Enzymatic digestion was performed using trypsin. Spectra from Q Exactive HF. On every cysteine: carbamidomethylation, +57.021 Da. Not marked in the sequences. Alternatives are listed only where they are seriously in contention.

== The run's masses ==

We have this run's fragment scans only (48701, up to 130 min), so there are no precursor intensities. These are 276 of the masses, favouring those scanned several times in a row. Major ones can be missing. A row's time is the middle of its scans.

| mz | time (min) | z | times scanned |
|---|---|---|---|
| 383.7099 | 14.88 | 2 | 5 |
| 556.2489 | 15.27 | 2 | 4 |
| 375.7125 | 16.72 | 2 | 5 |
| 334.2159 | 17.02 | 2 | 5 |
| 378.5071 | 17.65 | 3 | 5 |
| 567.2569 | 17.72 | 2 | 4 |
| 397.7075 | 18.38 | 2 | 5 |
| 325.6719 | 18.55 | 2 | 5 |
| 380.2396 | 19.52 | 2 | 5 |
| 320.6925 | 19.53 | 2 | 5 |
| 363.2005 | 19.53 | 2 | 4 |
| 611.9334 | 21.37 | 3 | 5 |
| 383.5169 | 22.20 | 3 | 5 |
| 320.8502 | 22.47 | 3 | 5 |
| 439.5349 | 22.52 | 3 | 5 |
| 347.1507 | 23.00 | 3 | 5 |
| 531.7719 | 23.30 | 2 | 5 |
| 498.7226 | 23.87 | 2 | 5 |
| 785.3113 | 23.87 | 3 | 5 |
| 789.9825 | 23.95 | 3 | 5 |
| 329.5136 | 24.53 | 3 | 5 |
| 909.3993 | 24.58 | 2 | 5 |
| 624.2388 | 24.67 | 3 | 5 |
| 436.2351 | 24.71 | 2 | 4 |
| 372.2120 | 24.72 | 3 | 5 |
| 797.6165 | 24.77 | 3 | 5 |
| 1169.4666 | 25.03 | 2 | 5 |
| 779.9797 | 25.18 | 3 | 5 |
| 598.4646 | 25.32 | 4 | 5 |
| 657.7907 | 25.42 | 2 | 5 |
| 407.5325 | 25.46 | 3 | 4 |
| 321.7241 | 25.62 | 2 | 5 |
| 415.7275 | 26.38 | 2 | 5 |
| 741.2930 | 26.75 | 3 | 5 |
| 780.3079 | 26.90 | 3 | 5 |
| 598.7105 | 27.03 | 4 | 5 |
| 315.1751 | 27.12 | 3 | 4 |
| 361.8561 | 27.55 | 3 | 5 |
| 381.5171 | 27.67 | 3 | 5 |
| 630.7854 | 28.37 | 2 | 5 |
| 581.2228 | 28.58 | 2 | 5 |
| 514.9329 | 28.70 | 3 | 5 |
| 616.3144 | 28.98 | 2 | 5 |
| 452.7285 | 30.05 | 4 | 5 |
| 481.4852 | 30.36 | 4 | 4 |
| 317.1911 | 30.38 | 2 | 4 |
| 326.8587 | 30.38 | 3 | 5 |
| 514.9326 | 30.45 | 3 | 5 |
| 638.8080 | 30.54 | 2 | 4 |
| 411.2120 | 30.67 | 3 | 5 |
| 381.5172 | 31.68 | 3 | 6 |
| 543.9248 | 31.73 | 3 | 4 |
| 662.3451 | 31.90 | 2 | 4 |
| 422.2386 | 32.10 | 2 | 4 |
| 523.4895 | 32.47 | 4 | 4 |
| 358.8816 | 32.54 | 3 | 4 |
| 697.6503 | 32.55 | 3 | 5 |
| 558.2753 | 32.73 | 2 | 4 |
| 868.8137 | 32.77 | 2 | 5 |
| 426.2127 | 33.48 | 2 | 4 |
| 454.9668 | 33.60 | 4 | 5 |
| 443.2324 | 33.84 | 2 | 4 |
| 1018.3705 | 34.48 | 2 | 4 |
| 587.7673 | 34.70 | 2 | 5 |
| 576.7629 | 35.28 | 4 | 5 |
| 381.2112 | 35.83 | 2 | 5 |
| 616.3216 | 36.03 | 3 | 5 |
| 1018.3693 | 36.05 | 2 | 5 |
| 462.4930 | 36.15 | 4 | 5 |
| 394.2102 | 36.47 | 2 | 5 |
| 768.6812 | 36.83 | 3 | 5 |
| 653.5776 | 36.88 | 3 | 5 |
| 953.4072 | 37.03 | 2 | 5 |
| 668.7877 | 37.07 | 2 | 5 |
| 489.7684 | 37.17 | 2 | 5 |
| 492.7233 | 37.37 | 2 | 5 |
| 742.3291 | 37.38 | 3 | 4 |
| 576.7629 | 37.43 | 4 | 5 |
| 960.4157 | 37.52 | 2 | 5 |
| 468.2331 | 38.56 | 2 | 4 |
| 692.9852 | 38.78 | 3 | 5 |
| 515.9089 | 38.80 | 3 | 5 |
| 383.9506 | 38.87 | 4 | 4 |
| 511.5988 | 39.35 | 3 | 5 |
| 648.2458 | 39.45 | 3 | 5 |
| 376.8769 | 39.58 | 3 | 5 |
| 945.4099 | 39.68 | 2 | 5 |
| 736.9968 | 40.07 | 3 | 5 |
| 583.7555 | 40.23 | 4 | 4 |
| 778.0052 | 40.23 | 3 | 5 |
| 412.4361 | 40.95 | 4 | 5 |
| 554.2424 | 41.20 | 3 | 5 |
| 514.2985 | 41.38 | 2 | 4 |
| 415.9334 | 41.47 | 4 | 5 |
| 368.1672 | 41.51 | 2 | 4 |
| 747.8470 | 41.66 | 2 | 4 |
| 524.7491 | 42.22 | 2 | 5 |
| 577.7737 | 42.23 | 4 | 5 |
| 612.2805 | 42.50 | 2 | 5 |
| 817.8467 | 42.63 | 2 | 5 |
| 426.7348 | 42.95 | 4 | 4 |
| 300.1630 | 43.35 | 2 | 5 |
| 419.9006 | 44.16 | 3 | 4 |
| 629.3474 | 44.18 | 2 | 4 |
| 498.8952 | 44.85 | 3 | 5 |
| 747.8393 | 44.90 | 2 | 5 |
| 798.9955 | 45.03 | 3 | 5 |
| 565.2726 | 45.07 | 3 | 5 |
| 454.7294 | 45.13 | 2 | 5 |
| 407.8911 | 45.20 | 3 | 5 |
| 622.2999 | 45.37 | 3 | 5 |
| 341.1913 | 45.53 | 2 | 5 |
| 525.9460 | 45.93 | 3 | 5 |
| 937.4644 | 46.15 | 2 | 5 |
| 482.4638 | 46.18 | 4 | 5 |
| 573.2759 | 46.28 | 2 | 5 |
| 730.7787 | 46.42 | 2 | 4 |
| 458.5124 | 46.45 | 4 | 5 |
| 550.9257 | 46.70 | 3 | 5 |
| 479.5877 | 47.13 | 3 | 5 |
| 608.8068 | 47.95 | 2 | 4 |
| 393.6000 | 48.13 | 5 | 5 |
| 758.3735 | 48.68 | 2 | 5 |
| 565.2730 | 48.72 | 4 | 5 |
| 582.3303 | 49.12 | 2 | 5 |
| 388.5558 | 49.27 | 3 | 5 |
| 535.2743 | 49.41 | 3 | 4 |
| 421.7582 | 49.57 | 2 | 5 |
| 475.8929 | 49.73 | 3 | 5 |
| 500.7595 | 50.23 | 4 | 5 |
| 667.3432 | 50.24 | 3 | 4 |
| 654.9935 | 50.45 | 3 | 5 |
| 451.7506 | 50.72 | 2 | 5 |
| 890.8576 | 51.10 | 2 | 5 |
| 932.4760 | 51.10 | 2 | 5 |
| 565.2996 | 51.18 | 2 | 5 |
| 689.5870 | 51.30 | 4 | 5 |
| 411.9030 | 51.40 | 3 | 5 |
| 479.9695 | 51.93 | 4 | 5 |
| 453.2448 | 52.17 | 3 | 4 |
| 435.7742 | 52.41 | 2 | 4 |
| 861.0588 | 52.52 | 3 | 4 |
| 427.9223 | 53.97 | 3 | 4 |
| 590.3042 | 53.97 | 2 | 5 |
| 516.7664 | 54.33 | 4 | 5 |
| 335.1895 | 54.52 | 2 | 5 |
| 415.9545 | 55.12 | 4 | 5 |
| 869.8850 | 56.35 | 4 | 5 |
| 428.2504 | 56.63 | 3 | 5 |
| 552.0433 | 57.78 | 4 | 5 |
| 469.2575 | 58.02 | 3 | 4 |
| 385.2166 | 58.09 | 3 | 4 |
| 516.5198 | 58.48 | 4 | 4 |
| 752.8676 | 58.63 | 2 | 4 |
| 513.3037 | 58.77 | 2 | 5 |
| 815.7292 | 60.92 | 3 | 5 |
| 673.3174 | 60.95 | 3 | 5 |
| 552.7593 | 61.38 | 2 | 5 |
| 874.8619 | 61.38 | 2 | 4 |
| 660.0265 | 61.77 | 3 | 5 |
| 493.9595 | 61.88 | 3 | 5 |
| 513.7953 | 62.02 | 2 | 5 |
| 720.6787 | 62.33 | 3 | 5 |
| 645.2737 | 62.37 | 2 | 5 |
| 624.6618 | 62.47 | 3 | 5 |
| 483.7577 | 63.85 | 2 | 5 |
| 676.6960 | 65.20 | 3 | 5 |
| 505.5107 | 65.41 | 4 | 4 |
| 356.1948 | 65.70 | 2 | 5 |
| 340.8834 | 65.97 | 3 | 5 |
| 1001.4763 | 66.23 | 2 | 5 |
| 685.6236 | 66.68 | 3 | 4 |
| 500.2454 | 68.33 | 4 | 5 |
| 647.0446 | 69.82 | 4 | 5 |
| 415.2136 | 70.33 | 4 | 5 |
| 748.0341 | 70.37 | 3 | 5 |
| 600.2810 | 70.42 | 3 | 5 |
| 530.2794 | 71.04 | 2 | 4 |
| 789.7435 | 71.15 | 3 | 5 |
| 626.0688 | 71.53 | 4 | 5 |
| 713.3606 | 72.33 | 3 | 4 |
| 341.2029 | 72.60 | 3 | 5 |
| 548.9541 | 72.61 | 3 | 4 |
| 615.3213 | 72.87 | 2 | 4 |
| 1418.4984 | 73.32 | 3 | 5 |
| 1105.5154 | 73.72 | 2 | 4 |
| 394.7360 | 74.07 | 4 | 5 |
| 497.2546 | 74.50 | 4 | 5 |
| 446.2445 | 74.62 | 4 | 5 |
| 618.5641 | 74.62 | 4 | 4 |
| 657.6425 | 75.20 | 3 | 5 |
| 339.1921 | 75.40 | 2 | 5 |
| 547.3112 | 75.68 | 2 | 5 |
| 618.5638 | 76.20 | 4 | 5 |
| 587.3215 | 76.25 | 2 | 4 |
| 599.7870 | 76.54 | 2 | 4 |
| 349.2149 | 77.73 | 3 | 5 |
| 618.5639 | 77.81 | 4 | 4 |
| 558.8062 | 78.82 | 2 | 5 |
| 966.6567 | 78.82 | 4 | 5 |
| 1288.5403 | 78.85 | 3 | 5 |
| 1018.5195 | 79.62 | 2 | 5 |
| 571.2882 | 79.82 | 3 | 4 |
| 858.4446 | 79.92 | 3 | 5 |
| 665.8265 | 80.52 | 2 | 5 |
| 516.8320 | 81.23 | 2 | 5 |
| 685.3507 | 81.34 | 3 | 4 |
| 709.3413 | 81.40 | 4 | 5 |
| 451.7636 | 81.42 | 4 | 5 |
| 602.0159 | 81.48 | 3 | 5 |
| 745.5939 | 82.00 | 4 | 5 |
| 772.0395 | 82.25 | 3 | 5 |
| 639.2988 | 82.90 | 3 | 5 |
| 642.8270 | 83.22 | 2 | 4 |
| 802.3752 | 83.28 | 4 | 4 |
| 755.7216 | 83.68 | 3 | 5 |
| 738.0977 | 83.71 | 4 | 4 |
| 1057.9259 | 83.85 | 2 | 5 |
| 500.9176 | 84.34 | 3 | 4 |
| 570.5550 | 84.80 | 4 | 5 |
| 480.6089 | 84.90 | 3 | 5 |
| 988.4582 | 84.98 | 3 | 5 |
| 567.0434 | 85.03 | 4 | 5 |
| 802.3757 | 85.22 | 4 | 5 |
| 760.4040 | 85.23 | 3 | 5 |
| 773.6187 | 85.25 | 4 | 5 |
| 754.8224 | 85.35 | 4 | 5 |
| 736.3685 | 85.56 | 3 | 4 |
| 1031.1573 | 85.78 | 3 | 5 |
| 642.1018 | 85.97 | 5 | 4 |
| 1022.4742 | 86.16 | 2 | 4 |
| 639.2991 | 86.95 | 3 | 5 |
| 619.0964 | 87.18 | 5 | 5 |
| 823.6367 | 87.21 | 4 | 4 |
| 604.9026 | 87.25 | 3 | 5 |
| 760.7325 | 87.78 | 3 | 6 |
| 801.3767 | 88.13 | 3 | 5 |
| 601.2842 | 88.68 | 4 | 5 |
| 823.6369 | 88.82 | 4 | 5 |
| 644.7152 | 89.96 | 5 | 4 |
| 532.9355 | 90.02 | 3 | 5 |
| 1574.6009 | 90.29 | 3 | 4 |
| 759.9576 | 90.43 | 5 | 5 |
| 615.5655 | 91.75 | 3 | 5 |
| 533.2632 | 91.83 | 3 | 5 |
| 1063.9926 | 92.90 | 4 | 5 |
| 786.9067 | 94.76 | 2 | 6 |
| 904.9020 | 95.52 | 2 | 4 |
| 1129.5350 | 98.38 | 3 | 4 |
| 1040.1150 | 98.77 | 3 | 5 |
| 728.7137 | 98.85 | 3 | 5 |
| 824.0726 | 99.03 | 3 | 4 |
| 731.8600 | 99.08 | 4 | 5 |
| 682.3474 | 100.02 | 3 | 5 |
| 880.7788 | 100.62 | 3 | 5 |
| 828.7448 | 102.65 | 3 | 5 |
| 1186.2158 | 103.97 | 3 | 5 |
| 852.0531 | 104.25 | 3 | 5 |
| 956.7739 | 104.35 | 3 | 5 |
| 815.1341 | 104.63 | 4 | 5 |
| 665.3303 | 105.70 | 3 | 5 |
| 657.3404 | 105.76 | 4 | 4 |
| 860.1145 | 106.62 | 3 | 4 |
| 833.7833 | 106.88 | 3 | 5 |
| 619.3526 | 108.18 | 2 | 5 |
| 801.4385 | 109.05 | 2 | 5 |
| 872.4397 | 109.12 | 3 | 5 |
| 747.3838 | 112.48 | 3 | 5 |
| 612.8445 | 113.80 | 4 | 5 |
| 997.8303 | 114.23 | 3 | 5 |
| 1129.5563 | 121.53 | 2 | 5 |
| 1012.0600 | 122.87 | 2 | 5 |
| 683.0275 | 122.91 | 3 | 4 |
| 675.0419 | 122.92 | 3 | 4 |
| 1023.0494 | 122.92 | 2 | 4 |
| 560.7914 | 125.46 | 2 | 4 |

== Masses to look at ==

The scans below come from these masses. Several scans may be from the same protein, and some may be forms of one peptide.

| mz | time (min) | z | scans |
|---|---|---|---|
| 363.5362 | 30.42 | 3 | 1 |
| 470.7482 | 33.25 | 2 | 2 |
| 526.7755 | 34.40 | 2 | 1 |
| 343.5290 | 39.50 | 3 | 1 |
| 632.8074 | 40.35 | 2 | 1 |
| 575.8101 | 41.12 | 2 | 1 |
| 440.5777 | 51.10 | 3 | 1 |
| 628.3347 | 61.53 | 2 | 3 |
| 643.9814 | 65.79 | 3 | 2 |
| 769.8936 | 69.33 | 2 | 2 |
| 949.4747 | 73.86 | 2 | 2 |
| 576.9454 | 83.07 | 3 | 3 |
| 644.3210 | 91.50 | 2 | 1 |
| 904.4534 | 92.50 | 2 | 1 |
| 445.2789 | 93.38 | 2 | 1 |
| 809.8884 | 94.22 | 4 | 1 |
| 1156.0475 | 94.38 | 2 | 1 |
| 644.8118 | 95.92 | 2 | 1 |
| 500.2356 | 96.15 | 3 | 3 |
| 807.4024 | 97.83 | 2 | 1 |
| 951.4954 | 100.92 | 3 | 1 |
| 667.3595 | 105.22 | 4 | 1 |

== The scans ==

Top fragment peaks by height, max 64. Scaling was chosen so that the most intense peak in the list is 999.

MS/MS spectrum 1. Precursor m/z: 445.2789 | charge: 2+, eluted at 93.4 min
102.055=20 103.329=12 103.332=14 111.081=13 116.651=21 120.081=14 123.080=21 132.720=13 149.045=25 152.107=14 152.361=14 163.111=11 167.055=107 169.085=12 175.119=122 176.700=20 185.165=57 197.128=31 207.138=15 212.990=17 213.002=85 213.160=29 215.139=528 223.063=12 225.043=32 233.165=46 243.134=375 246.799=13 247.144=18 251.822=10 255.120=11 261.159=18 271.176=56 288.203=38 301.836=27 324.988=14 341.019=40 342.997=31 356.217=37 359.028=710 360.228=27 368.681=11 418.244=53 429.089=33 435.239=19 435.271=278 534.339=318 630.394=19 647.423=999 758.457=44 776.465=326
Annotation: imm E = 102.06 | imm F = 120.08 | y1 = 175.12 | internal LV-CO = 185.17 | internal LV = 213.16 | a2 = 215.14 | internal FI-CO = 233.17 | b2 = 243.13 | internal VF = 247.14 | internal FI = 261.16 | y2-NH3 = 271.18 | y2 = 288.20 | b3 = 356.22 | internal LVF = 360.23 | y3-NH3 = 418.24 | y3 = 435.27 | y4 = 534.34 | y5-NH3 = 630.39 | y5 = 647.42 | y6-H2O = 758.46 | y6 = 776.47
Proposed peptides:
1. IELVFIR	95%

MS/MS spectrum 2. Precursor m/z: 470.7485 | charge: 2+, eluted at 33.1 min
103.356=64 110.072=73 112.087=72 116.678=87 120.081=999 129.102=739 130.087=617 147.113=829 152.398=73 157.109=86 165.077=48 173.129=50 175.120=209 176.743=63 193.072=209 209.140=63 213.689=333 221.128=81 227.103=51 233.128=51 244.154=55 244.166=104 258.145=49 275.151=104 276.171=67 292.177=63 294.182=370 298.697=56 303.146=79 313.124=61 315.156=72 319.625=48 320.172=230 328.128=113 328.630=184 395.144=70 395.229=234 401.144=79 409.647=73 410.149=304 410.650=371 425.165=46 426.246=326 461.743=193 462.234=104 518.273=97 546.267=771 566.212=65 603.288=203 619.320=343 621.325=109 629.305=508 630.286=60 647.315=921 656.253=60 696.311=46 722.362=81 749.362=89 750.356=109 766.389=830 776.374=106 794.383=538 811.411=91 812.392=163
Annotation: imm R-NH3 = 112.09 | imm F = 120.08 | y1-H2O = 129.10 | y1-NH3 = 130.09 | y1 = 147.11 | internal PE = 227.10 | y2-H2O = 276.17 | a2 = 292.18 | y2 = 294.18 | b2-NH3 = 303.15 | b5-H2O^2+ = 315.16 | b2 = 320.17 | y3 = 395.23 | precursor-H2O^2+ = 461.74 | precursor-NH3^2+ = 462.23 | a4 = 518.27 | b4 = 546.27 | a5 = 619.32 | y5 = 621.33 | b5-H2O = 629.31 | b5-NH3 = 630.29 | b5 = 647.32 | a6 = 766.39 | b6-H2O = 776.37 | b6 = 794.38
Proposed peptides:
1. RYPETFK	55%

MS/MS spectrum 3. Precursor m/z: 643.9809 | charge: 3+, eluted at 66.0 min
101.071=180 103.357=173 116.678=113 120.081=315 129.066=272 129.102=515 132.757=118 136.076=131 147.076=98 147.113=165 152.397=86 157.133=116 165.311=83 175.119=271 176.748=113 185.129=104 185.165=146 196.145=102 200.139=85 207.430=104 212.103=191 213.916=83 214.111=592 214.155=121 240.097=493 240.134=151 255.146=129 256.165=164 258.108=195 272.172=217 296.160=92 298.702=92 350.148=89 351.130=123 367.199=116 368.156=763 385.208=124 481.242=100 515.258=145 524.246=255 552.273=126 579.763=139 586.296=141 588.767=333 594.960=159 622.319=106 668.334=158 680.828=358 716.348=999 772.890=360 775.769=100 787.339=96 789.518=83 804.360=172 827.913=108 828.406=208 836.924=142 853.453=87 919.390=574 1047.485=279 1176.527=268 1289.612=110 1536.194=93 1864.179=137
Annotation: imm Q = 101.07 | internal IA-CO = 157.13 | y1 = 175.12 | internal IA = 185.13 | internal NP = 212.10 | b2-H2O = 240.10 | y2-NH3 = 255.15 | internal IAA = 256.17 | b2 = 258.11 | y2 = 272.17 | b3-H2O = 368.16 | internal AALE = 385.21 | b4-H2O = 481.24 | y4 = 515.26 | y8^2+ = 524.25 | b5-H2O = 552.27 | y9-H2O^2+ = 579.76 | y5 = 586.30 | y9^2+ = 588.77 | y11^2+ = 680.83 | y12^2+ = 716.35 | y13^2+ = 772.89 | y6-NH3 = 787.34 | y6 = 804.36 | y14-H2O^2+ = 827.91 | y14-NH3^2+ = 828.41 | y14^2+ = 836.92 | y7 = 919.39 | y8 = 1047.49 | y9 = 1176.53 | y10 = 1289.61
Proposed peptides:
1. EQQIAALEKDW(diox)AENPR	90%

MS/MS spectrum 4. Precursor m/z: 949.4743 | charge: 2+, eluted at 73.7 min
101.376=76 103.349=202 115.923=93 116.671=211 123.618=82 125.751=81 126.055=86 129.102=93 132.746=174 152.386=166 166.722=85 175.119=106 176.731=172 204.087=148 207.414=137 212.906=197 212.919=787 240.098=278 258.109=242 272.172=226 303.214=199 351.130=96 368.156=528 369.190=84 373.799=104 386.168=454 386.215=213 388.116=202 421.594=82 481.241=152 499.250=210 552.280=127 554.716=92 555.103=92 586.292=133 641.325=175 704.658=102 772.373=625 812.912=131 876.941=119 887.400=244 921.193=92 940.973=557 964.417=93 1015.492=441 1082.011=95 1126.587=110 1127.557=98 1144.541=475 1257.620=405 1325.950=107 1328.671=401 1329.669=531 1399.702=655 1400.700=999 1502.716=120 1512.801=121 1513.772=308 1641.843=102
Against scan 3, this peptide measures about 31.99 Da lighter. The peaks in common include scan 3's b2, y1, y2 and y5. Moved by the same mass: scan 3's y6 to 772.37, y7 to 887.40, y8 to 1015.49, y9 to 1144.54, y10 to 1257.62.
Annotation: y1 = 175.12 | b2-H2O = 240.10 | b2 = 258.11 | y2 = 272.17 | b3-H2O = 368.16 | y3-NH3 = 369.19 | b3 = 386.17 | y3 = 386.22 | b4-H2O = 481.24 | b4 = 499.25 | b5-H2O = 552.28 | y5 = 586.29 | b6 = 641.33 | y6 = 772.37 | y7 = 887.40 | precursor-NH3^2+ = 940.97 | y8 = 1015.49 | b10 = 1126.59 | y9 = 1144.54 | y10 = 1257.62 | y11 = 1328.67 | y11 isotope = 1329.67 | y12 = 1399.70 | y12 isotope = 1400.70 | y13 = 1512.80
Proposed peptides:
1. EQQIAALEKDWAENPR	99%

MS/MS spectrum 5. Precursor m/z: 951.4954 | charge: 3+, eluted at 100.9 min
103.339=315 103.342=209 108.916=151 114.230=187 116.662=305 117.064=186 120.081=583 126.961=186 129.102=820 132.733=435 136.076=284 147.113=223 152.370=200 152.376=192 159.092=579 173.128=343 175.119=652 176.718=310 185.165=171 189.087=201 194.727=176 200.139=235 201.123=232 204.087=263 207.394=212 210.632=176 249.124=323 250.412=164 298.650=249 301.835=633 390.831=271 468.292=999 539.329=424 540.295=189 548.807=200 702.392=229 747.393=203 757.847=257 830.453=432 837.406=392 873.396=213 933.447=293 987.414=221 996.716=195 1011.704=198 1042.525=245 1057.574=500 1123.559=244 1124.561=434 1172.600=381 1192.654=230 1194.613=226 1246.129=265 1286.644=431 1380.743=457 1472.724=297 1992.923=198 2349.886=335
Annotation: imm Y = 136.08 | imm W = 159.09 | y1 = 175.12 | b2 = 189.09 | y4 = 468.29 | y5 = 539.33 | y6 = 702.39 | y7 = 830.45 | y10 = 1057.57 | y11 = 1172.60 | y12 = 1286.64 | b13 = 1380.74 | y13 = 1472.72
Proposed peptides:
1. STPLEIDRGLNALWNN(deam)GGIQYAPPVR	90%

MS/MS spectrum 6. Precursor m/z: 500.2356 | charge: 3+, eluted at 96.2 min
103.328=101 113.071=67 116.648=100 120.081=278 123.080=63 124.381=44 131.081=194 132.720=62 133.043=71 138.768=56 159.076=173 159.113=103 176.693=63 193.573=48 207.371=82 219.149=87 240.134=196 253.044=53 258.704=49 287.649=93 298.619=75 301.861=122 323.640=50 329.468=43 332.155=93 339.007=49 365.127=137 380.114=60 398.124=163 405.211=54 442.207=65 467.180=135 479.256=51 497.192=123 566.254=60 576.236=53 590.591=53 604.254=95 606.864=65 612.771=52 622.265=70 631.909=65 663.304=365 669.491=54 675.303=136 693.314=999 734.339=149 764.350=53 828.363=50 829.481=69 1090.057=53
Annotation: none
Proposed peptides: no confident match

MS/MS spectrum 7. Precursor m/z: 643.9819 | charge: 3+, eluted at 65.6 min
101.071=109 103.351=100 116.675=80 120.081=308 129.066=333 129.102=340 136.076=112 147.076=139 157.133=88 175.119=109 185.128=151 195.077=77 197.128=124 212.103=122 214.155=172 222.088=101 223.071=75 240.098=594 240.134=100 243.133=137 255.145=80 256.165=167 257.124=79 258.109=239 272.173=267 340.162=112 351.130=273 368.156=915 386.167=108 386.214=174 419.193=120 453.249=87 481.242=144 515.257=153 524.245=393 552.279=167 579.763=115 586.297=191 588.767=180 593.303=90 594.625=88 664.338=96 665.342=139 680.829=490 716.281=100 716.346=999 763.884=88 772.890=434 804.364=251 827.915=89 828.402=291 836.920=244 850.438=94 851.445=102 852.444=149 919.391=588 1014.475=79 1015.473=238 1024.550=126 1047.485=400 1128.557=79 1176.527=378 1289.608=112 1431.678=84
The same precursor as scan 3 and at about the same time. Recurring here: scan 3's y8^2+, y9, y9^2+, y10, y11^2+, y12^2+, y13^2+ and y14^2+.
Annotation: imm Q = 101.07 | internal IA-CO = 157.13 | y1 = 175.12 | internal IA = 185.13 | internal NP = 212.10 | b2-H2O = 240.10 | internal LE = 243.13 | y2-NH3 = 255.15 | internal IAA = 256.17 | internal QQ = 257.12 | b2 = 258.11 | y2 = 272.17 | b3-H2O = 368.16 | b3 = 386.17 | y3 = 386.21 | b4-H2O = 481.24 | y4 = 515.26 | y8^2+ = 524.25 | b5-H2O = 552.28 | y9-H2O^2+ = 579.76 | y5 = 586.30 | y9^2+ = 588.77 | y11^2+ = 680.83 | y12^2+ = 716.35 | y13-H2O^2+ = 763.88 | y13^2+ = 772.89 | y6 = 804.36 | y14-H2O^2+ = 827.92 | y14-NH3^2+ = 828.40 | y14^2+ = 836.92 | y7 = 919.39 | y8 = 1047.49 | y9 = 1176.53 | y10 = 1289.61 | y12 = 1431.68
Proposed peptides:
1. EQQIAALEKDW(diox)AENPR	90%

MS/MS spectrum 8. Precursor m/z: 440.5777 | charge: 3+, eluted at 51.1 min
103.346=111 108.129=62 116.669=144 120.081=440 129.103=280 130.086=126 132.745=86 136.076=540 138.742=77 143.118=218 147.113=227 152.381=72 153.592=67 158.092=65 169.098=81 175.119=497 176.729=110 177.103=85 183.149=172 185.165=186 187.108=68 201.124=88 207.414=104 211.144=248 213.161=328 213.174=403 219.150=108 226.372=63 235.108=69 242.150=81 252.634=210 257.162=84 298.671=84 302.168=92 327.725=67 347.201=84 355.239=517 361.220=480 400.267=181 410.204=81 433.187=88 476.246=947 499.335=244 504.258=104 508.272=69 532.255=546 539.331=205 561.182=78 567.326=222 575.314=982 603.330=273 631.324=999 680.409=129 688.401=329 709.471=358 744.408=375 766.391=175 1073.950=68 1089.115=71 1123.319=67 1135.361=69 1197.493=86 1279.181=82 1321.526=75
Annotation: y1-NH3 = 158.09 | y1 = 175.12 | y2-NH3 = 257.16 | y3 = 361.22 | b3 = 433.19 | y4 = 476.25 | a4 = 504.26 | b4 = 532.26 | b5-CH4SO = 567.33 | y5 = 575.31 | a5 = 603.33 | b5 = 631.32 | b6-CH4SO = 680.41 | y6 = 688.40 | b6 = 744.41
Proposed peptides:
1. M(ox)REVVIVDSVR as its M+1 isotope	99%

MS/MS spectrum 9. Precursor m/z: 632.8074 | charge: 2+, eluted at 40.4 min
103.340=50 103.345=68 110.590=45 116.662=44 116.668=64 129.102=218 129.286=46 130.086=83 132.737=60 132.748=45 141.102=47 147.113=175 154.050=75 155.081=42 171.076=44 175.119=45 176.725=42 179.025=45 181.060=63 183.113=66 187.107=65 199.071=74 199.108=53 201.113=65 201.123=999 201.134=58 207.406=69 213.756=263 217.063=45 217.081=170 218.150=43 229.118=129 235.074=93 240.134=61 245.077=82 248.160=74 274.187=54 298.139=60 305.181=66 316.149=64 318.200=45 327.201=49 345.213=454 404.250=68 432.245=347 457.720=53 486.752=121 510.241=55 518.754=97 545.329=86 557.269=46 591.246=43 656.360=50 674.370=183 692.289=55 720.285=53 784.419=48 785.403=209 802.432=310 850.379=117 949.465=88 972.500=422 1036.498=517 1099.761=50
Annotation: y1-H2O = 129.10 | y1-NH3 = 130.09 | y1 = 147.11 | internal PT = 199.11 | a2 = 201.12 | internal SM(ox)-H2O = 217.06 | b2 = 229.12 | internal SM(ox) = 235.07 | y2 = 248.16 | b3-H2O = 298.14 | b3 = 316.15 | y3-H2O = 327.20 | y3 = 345.21 | y4 = 432.25 | y9-CH4SO^2+ = 486.75 | y9-NH3^2+ = 510.24 | y9^2+ = 518.75 | y5 = 545.33 | b5 = 591.25 | y6-H2O = 656.36 | y6 = 674.37 | a6 = 692.29 | b6 = 720.29 | y7-H2O = 784.42 | y7-NH3 = 785.40 | y7 = 802.43 | y8 = 949.47 | y9-CH4SO = 972.50 | y9 = 1036.50
Proposed peptides:
1. DISM(ox)QELSPTK	99%

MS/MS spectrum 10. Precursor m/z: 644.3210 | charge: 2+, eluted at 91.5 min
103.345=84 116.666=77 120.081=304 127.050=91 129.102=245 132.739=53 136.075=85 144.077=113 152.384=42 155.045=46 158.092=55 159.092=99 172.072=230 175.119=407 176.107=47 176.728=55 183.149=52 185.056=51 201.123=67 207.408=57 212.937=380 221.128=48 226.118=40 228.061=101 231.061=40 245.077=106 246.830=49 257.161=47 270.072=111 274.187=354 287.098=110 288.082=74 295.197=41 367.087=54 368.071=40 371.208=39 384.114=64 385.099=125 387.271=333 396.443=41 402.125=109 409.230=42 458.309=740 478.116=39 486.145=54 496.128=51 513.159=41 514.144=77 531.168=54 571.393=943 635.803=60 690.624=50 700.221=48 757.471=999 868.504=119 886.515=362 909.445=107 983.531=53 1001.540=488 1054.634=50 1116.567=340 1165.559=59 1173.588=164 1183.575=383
Annotation: a2 = 144.08 | b2-NH3 = 155.05 | y1-NH3 = 158.09 | imm W = 159.09 | b2 = 172.07 | y1 = 175.12 | internal DD = 231.06 | internal DE = 245.08 | y2-NH3 = 257.16 | b3-NH3 = 270.07 | y2 = 274.19 | b3 = 287.10 | internal GDD = 288.08 | internal WLA = 371.21 | b4-H2O = 384.11 | b4-NH3 = 385.10 | y3 = 387.27 | b4 = 402.13 | y4 = 458.31 | b5-H2O = 513.16 | b5-NH3 = 514.14 | b5 = 531.17 | y5 = 571.39 | precursor-NH3^2+ = 635.80 | b6-NH3 = 700.22 | y6 = 757.47 | y7-H2O = 868.50 | y7 = 886.52 | y8-H2O = 983.53 | y8 = 1001.54 | y9 = 1116.57 | y10 = 1173.59
Proposed peptides:
1. NGDDEWLAIVR	99%

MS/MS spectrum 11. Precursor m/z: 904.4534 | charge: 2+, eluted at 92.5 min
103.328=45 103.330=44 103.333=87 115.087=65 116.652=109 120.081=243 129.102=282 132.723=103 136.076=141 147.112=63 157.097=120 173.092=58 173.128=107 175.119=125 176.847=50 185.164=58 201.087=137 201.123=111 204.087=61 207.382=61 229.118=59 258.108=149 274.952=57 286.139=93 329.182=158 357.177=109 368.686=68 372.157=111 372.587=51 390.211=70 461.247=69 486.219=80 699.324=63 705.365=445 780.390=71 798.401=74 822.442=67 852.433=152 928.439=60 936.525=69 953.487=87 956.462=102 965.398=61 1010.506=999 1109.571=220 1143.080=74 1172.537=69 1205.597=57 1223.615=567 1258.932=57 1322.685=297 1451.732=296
Annotation: imm F = 120.08 | internal GV-CO = 129.10 | internal GV = 157.10 | a2 = 173.09 | y1 = 175.12 | b2 = 201.09 | internal VE-CO = 201.12 | internal VE = 229.12 | b3 = 258.11 | internal EGV = 286.14 | a4 = 329.18 | b4 = 357.18 | y4 = 390.21 | y5 = 461.25 | b5 = 486.22 | b7 = 699.32 | y7 = 705.37 | b8-H2O = 780.39 | b8 = 798.40 | y8 = 852.43 | y9 = 953.49 | b10 = 956.46 | y10 = 1010.51 | y11 = 1109.57 | y12-H2O = 1205.60 | y12 = 1223.62 | y13 = 1322.69 | y14 = 1451.73
Proposed peptides:
1. AEGVEVNVGTFPFAASGR	99%

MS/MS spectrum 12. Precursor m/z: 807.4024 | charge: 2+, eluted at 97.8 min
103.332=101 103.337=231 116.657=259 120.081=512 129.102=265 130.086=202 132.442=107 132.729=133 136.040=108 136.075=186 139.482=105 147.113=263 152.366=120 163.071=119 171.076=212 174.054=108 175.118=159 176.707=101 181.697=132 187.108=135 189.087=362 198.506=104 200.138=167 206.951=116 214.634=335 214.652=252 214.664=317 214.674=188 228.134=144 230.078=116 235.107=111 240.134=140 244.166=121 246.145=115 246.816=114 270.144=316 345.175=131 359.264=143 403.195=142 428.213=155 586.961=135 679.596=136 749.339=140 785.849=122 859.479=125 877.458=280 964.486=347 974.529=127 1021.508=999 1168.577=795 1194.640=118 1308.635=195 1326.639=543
Annotation: imm F = 120.08 | y1-H2O = 129.10 | y1-NH3 = 130.09 | y1 = 147.11 | b2-H2O = 171.08 | internal SV = 187.11 | b2 = 189.09 | b3-H2O = 270.14 | b4 = 345.18 | y3 = 359.26 | b5-H2O = 428.21 | y7 = 877.46 | y8 = 964.49 | y9 = 1021.51 | y10 = 1168.58 | y12-H2O = 1308.64 | y12 = 1326.64
Proposed peptides:
1. TSVGTFGSGWGW(diox)LVK	45%
2. TSVGTFGSGW(diox)GWLVK	40%
Too few site-determining ions to place the modification firmly.

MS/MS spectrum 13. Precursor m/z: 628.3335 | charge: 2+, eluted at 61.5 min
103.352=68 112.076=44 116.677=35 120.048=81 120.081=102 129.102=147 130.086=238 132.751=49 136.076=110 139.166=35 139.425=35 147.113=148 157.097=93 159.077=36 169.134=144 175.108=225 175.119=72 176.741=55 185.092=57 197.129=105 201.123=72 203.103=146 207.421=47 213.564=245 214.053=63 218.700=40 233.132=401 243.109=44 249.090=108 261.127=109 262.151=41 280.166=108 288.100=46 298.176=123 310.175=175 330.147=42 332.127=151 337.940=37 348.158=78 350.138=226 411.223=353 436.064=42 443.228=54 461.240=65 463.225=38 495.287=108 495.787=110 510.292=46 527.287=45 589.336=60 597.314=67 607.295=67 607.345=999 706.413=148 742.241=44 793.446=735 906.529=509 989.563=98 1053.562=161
Annotation: y1-H2O = 129.10 | y1-NH3 = 130.09 | imm Y = 136.08 | y1 = 147.11 | internal VP-CO = 169.13 | a2 = 175.11 | b2-H2O = 185.09 | internal VP = 197.13 | internal IS = 201.12 | b2 = 203.10 | internal M(ox)I-CO = 233.13 | internal TM(ox) = 249.09 | internal M(ox)I = 261.13 | internal PVT-H2O = 280.17 | internal PVT = 298.18 | y2 = 310.18 | internal M(ox)IS-H2O = 330.15 | b3-H2O = 332.13 | internal M(ox)IS = 348.16 | b3 = 350.14 | y3 = 411.22 | internal PVTY = 461.24 | b4 = 463.23 | y9-CH4SO^2+ = 495.29 | y9-CH4SO^2+ isotope = 495.79 | y4 = 510.29 | y9^2+ = 527.29 | y5-H2O = 589.34 | y5 = 607.35 | y6 = 706.41 | y7 = 793.45 | y8 = 906.53 | y9-CH4SO = 989.56 | y9 = 1053.56
Proposed peptides:
1. TTM(ox)ISVPVTYK	99%

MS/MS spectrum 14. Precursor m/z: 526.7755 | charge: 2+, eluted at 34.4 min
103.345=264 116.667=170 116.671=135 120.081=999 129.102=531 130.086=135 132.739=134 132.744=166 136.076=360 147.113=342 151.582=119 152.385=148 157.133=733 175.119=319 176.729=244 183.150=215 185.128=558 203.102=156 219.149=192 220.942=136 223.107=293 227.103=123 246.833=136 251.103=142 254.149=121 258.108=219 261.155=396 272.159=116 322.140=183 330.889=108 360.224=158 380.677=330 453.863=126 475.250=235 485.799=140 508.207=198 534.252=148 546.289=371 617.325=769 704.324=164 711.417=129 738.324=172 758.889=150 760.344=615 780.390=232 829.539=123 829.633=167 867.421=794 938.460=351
Annotation: y1-H2O = 129.10 | y1-NH3 = 130.09 | imm Y = 136.08 | y1 = 147.11 | a2 = 157.13 | b2 = 185.13 | internal SY-CO = 223.11 | internal SY = 251.10 | b3-H2O = 254.15 | internal AAD = 258.11 | y2 = 261.16 | b3 = 272.16 | internal ASY = 322.14 | y3 = 360.22 | y4 = 475.25 | y5 = 546.29 | y6 = 617.33 | y7 = 780.39 | y8 = 867.42 | y9 = 938.46
Proposed peptides:
1. IASYAADVNK as its M+1 isotope	99%

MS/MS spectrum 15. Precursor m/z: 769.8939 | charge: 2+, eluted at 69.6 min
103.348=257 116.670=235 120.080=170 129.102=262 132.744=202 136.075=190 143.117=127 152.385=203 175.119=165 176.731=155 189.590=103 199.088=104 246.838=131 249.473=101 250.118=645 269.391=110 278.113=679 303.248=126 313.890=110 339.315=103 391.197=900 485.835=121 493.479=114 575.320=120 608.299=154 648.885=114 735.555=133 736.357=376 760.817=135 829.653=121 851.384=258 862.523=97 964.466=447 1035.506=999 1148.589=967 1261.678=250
Annotation: imm Y = 136.08 | y1 = 175.12 | a2 = 250.12 | b2 = 278.11 | b3 = 391.20 | b5 = 575.32 | y6 = 608.30 | y7 = 736.36 | y8 = 851.38 | y9 = 964.47 | y10 = 1035.51 | y11 = 1148.59 | y12 = 1261.68
Proposed peptides:
1. NYIIALDQGTTSSR	99%

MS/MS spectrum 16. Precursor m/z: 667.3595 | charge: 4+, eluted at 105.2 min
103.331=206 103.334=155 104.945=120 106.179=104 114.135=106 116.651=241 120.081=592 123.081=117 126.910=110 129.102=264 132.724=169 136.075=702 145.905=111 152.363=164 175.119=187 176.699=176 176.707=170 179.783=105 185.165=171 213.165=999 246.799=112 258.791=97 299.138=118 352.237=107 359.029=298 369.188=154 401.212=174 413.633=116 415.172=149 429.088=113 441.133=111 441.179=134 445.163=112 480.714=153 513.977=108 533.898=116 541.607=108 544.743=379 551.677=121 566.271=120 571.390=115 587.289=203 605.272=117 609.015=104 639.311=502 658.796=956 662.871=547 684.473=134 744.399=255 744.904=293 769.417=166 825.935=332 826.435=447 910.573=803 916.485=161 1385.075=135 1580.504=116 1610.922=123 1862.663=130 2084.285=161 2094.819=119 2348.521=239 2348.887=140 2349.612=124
Annotation: imm F = 120.08 | imm Y = 136.08 | y1 = 175.12 | b3-H2O = 352.24 | internal GGYH = 415.17 | y5 = 571.39 | y12^2+ = 662.87 | y6 = 684.47 | y13^2+ = 744.40 | y13^2+ isotope = 744.90 | b7 = 769.42 | y14^2+ = 825.94 | y14^2+ isotope = 826.44 | y8 = 910.57 | b8 = 916.49
Proposed peptides:
1. LKQANVDFVYYGGYHPELGLILR as its M+1 isotope	90%

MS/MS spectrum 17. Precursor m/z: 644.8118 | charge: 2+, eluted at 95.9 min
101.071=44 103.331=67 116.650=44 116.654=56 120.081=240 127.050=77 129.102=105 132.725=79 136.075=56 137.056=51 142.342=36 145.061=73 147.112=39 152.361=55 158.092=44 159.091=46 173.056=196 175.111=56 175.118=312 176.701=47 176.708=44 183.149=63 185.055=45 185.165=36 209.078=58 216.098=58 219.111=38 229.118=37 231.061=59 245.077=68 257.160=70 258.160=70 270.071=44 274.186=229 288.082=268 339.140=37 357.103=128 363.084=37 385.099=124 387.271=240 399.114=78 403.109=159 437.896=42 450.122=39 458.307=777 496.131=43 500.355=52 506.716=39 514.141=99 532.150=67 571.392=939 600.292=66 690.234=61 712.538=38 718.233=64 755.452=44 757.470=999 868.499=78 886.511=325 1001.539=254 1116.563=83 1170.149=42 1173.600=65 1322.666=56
Relative to scan 10, this peptide measures about 0.98 Da heavier. Shared peaks include scan 10's y2, y3, y4, y5, y6, y7, y8 and y9. Shifted by that mass: scan 10's b2 to 173.06, b3 to 288.08, b4 to 403.11, b5 to 532.15.
Annotation: a2 = 145.06 | y1-NH3 = 158.09 | imm W = 159.09 | b2 = 173.06 | y1 = 175.12 | internal DD = 231.06 | internal DE = 245.08 | y2-NH3 = 257.16 | b3-H2O = 270.07 | y2 = 274.19 | b3 = 288.08 | b4-H2O = 385.10 | y3 = 387.27 | b4 = 403.11 | y4 = 458.31 | b5-H2O = 514.14 | b5 = 532.15 | y5 = 571.39 | a6 = 690.23 | b6 = 718.23 | y6 = 757.47 | y7-H2O = 868.50 | y7 = 886.51 | y8 = 1001.54 | y9 = 1116.56
Proposed peptides:
1. N(deam)GDDEWLAIVR	99%

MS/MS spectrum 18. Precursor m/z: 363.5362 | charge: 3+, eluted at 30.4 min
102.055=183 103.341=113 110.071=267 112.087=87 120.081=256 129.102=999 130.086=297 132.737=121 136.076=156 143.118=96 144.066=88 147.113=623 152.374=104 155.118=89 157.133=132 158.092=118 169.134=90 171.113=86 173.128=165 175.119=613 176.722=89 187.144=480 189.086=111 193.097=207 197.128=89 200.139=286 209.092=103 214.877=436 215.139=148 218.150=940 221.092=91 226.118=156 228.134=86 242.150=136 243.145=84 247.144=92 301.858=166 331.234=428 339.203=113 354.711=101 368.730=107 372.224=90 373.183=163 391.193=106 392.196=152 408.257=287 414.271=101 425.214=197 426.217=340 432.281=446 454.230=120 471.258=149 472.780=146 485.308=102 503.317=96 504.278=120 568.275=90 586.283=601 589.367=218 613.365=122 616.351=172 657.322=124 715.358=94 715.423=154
Annotation: y1-H2O = 129.10 | y1-NH3 = 130.09 | y1 = 147.11 | y2-H2O = 200.14 | y2 = 218.15 | b2-NH3 = 226.12 | b2 = 243.15 | y3 = 331.23 | b3-NH3 = 339.20 | y4-H2O = 414.27 | y4 = 432.28 | b4-NH3 = 454.23 | b4 = 471.26 | y5-H2O = 485.31 | y5 = 503.32 | b5-H2O = 568.28 | b5 = 586.28 | b6 = 657.32 | y7-H2O = 715.36
Proposed peptides:
1. KNLDDATIAK	99%

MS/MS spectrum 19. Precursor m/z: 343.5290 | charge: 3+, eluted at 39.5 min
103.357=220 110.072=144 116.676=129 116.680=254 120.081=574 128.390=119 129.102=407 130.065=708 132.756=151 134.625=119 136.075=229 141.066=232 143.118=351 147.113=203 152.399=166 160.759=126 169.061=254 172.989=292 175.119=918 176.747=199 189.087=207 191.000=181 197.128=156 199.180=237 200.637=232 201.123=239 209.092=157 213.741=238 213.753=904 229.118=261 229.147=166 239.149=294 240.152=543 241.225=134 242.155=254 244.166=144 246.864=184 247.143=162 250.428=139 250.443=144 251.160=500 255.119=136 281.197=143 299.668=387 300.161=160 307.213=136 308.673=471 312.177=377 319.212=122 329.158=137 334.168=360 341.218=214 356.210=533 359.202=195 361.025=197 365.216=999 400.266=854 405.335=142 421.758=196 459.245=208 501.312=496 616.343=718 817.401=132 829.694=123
Annotation: b2-H2O = 169.06 | y1 = 175.12 | y3^2+ = 200.64 | y4-H2O^2+ = 242.16 | y4^2+ = 251.16 | y5-H2O^2+ = 299.67 | y5^2+ = 308.67 | y6-H2O^2+ = 356.21 | y6^2+ = 365.22 | y3 = 400.27 | y7^2+ = 421.76 | y4 = 501.31 | y5 = 616.34
Proposed peptides:
1. EGLLDTPKR	99%

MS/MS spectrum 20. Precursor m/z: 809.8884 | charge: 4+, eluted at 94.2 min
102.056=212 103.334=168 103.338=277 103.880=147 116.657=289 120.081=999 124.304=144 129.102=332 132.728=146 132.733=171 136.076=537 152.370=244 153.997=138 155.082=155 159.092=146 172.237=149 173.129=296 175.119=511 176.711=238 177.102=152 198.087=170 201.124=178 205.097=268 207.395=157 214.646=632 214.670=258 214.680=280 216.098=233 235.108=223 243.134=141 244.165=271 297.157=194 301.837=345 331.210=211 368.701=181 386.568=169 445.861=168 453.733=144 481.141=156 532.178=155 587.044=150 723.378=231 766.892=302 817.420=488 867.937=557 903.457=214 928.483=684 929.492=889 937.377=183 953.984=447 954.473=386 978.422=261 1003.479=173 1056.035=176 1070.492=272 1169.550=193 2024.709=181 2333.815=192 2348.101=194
Annotation: imm E = 102.06 | imm F = 120.08 | imm Y = 136.08 | y1 = 175.12 | a2 = 216.10 | y3 = 331.21 | y13^2+ = 723.38 | y14^2+ = 766.89 | y15^2+ = 817.42 | y16^2+ = 867.94 | y17^2+ = 903.46 | y18^2+ = 953.98 | b8 = 978.42 | y20^2+ = 1056.04
Proposed peptides:
1. NEEKQAYDFGFTATTSDFTPAALRQDGVR as its M+1 isotope	90%

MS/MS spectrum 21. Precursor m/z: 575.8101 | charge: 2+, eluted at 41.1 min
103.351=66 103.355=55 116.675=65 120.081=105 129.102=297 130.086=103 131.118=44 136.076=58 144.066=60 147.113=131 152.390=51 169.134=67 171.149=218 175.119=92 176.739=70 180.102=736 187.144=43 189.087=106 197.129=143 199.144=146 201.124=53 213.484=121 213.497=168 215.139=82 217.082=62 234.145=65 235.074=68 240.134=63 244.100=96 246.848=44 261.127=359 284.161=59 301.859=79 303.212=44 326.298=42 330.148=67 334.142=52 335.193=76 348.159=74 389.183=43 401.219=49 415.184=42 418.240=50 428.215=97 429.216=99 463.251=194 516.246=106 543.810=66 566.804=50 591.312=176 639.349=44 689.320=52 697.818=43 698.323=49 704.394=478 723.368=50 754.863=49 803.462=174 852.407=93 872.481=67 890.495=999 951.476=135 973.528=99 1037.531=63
Annotation: y1-H2O = 129.10 | y1-NH3 = 130.09 | y1 = 147.11 | internal TS = 189.09 | b2-CH4SO = 197.13 | y2 = 234.15 | internal M(ox)S = 235.07 | b2 = 261.13 | b3-CH4SO = 284.16 | b3-H2O = 330.15 | internal M(ox)SV = 334.14 | y3 = 335.19 | b3 = 348.16 | b4-H2O = 429.22 | y5 = 463.25 | precursor-CH4SO^2+ = 543.81 | precursor-H2O^2+ = 566.80 | y6 = 591.31 | y7 = 704.39 | y8 = 803.46 | y9-H2O = 872.48 | y9 = 890.50 | y10-CH4SO = 973.53 | y10 = 1037.53
Proposed peptides:
1. LM(ox)SVIQGATSK	99%

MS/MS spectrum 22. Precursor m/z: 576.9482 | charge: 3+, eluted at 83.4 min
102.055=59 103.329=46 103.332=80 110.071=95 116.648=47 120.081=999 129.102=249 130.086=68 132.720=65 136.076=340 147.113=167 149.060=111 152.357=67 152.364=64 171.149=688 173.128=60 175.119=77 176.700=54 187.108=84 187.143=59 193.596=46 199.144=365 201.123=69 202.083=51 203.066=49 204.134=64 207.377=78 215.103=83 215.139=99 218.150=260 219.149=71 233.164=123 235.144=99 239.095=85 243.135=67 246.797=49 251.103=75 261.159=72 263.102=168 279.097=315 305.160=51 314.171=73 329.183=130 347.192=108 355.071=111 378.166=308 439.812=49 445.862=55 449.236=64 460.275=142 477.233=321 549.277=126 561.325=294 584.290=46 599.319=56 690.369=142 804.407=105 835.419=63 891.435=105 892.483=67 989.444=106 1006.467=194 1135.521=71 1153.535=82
Annotation: imm E = 102.06 | imm F = 120.08 | y1-H2O = 129.10 | y1-NH3 = 130.09 | imm Y = 136.08 | y1 = 147.11 | a2 = 171.15 | internal DV-CO = 187.11 | internal TL-CO = 187.14 | b2 = 199.14 | y2-NH3 = 201.12 | internal SN = 202.08 | internal DS = 203.07 | internal DV = 215.10 | internal TL = 215.14 | y2 = 218.15 | internal LE = 243.14 | internal YD-CO = 251.10 | internal FD = 263.10 | internal YD = 279.10 | internal LEA = 314.17 | y3-H2O = 329.18 | y3 = 347.19 | internal VYD = 378.17 | a4 = 449.24 | y4 = 460.28 | b4 = 477.23 | y5 = 561.33 | y6 = 690.37 | y7 = 804.41 | y8 = 891.44 | y9-NH3 = 989.44 | y9 = 1006.47 | y10-H2O = 1135.52 | y10 = 1153.54
Proposed peptides:
1. VVYDVFDSNETLEAK	99%

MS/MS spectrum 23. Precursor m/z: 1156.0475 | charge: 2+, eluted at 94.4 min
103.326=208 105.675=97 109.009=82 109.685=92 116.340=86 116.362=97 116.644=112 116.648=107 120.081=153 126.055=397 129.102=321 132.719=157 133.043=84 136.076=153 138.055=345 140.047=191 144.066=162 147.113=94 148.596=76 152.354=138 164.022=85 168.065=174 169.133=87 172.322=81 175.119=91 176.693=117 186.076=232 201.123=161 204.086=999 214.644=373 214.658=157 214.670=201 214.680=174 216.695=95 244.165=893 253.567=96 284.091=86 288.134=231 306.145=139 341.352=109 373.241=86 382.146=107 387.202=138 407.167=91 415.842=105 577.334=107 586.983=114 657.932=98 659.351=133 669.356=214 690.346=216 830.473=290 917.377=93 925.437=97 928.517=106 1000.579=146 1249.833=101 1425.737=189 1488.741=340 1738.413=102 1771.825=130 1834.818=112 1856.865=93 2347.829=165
Annotation: imm F = 120.08 | y1-H2O = 129.10 | imm C(cam) = 133.04 | y1 = 147.11 | y2 = 244.17 | b3-H2O = 288.13 | b3 = 306.15 | b4-H2O = 387.20 | y5 = 577.33 | y8 = 830.47 | y10 = 1000.58 | y14 = 1488.74 | y17 = 1834.82
Proposed peptides:
1. GFTVAGCEPDEM(ox)GIGPVFSVPK as its M+1 isotope	85%
2. GFTVAGCEP(ox)DEMGIGPVFSVPK as its M+1 isotope	5%
Too few site-determining ions to place the modification firmly.

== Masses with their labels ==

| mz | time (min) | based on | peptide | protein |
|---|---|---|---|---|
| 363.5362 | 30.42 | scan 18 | KNLDDATIAK | - |
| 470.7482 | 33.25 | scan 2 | RYPETFK (uncertain) | - |
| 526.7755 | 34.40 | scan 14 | IASYAADVNK as its M+1 isotope | - |
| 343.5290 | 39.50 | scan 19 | EGLLDTPKR | - |
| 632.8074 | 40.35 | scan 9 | DISM(ox)QELSPTK | - |
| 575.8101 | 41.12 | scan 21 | LM(ox)SVIQGATSK | - |
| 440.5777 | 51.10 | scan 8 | M(ox)REVVIVDSVR as its M+1 isotope | - |
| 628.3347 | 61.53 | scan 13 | TTM(ox)ISVPVTYK | - |
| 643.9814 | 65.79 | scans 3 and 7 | EQQIAALEKDW(diox)AENPR | - |
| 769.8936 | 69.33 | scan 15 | NYIIALDQGTTSSR | - |
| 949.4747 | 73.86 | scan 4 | EQQIAALEKDWAENPR | - |
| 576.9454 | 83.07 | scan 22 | VVYDVFDSNETLEAK | - |
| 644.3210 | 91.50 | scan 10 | NGDDEWLAIVR | - |
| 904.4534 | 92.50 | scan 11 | AEGVEVNVGTFPFAASGR | - |
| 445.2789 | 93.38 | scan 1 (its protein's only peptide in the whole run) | IELVFIR | DMBT1 (rests on one peptide) |
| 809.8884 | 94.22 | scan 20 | NEEKQAYDFGFTATTSDFTPAALRQDGVR as its M+1 isotope | - |
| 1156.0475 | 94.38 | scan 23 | GFTVAGCEPDEM(ox)GIGPVFSVPK as its M+1 isotope (site uncertain) | - |
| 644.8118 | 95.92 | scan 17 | N(deam)GDDEWLAIVR | - |
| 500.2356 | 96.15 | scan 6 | unassigned | - |
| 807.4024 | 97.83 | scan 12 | TSVGTFGSGWGW(diox)LVK (site uncertain) | - |
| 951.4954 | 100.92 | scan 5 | STPLEIDRGLNALWNN(deam)GGIQYAPPVR | - |
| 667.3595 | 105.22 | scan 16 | LKQANVDFVYYGGYHPELGLILR as its M+1 isotope | - |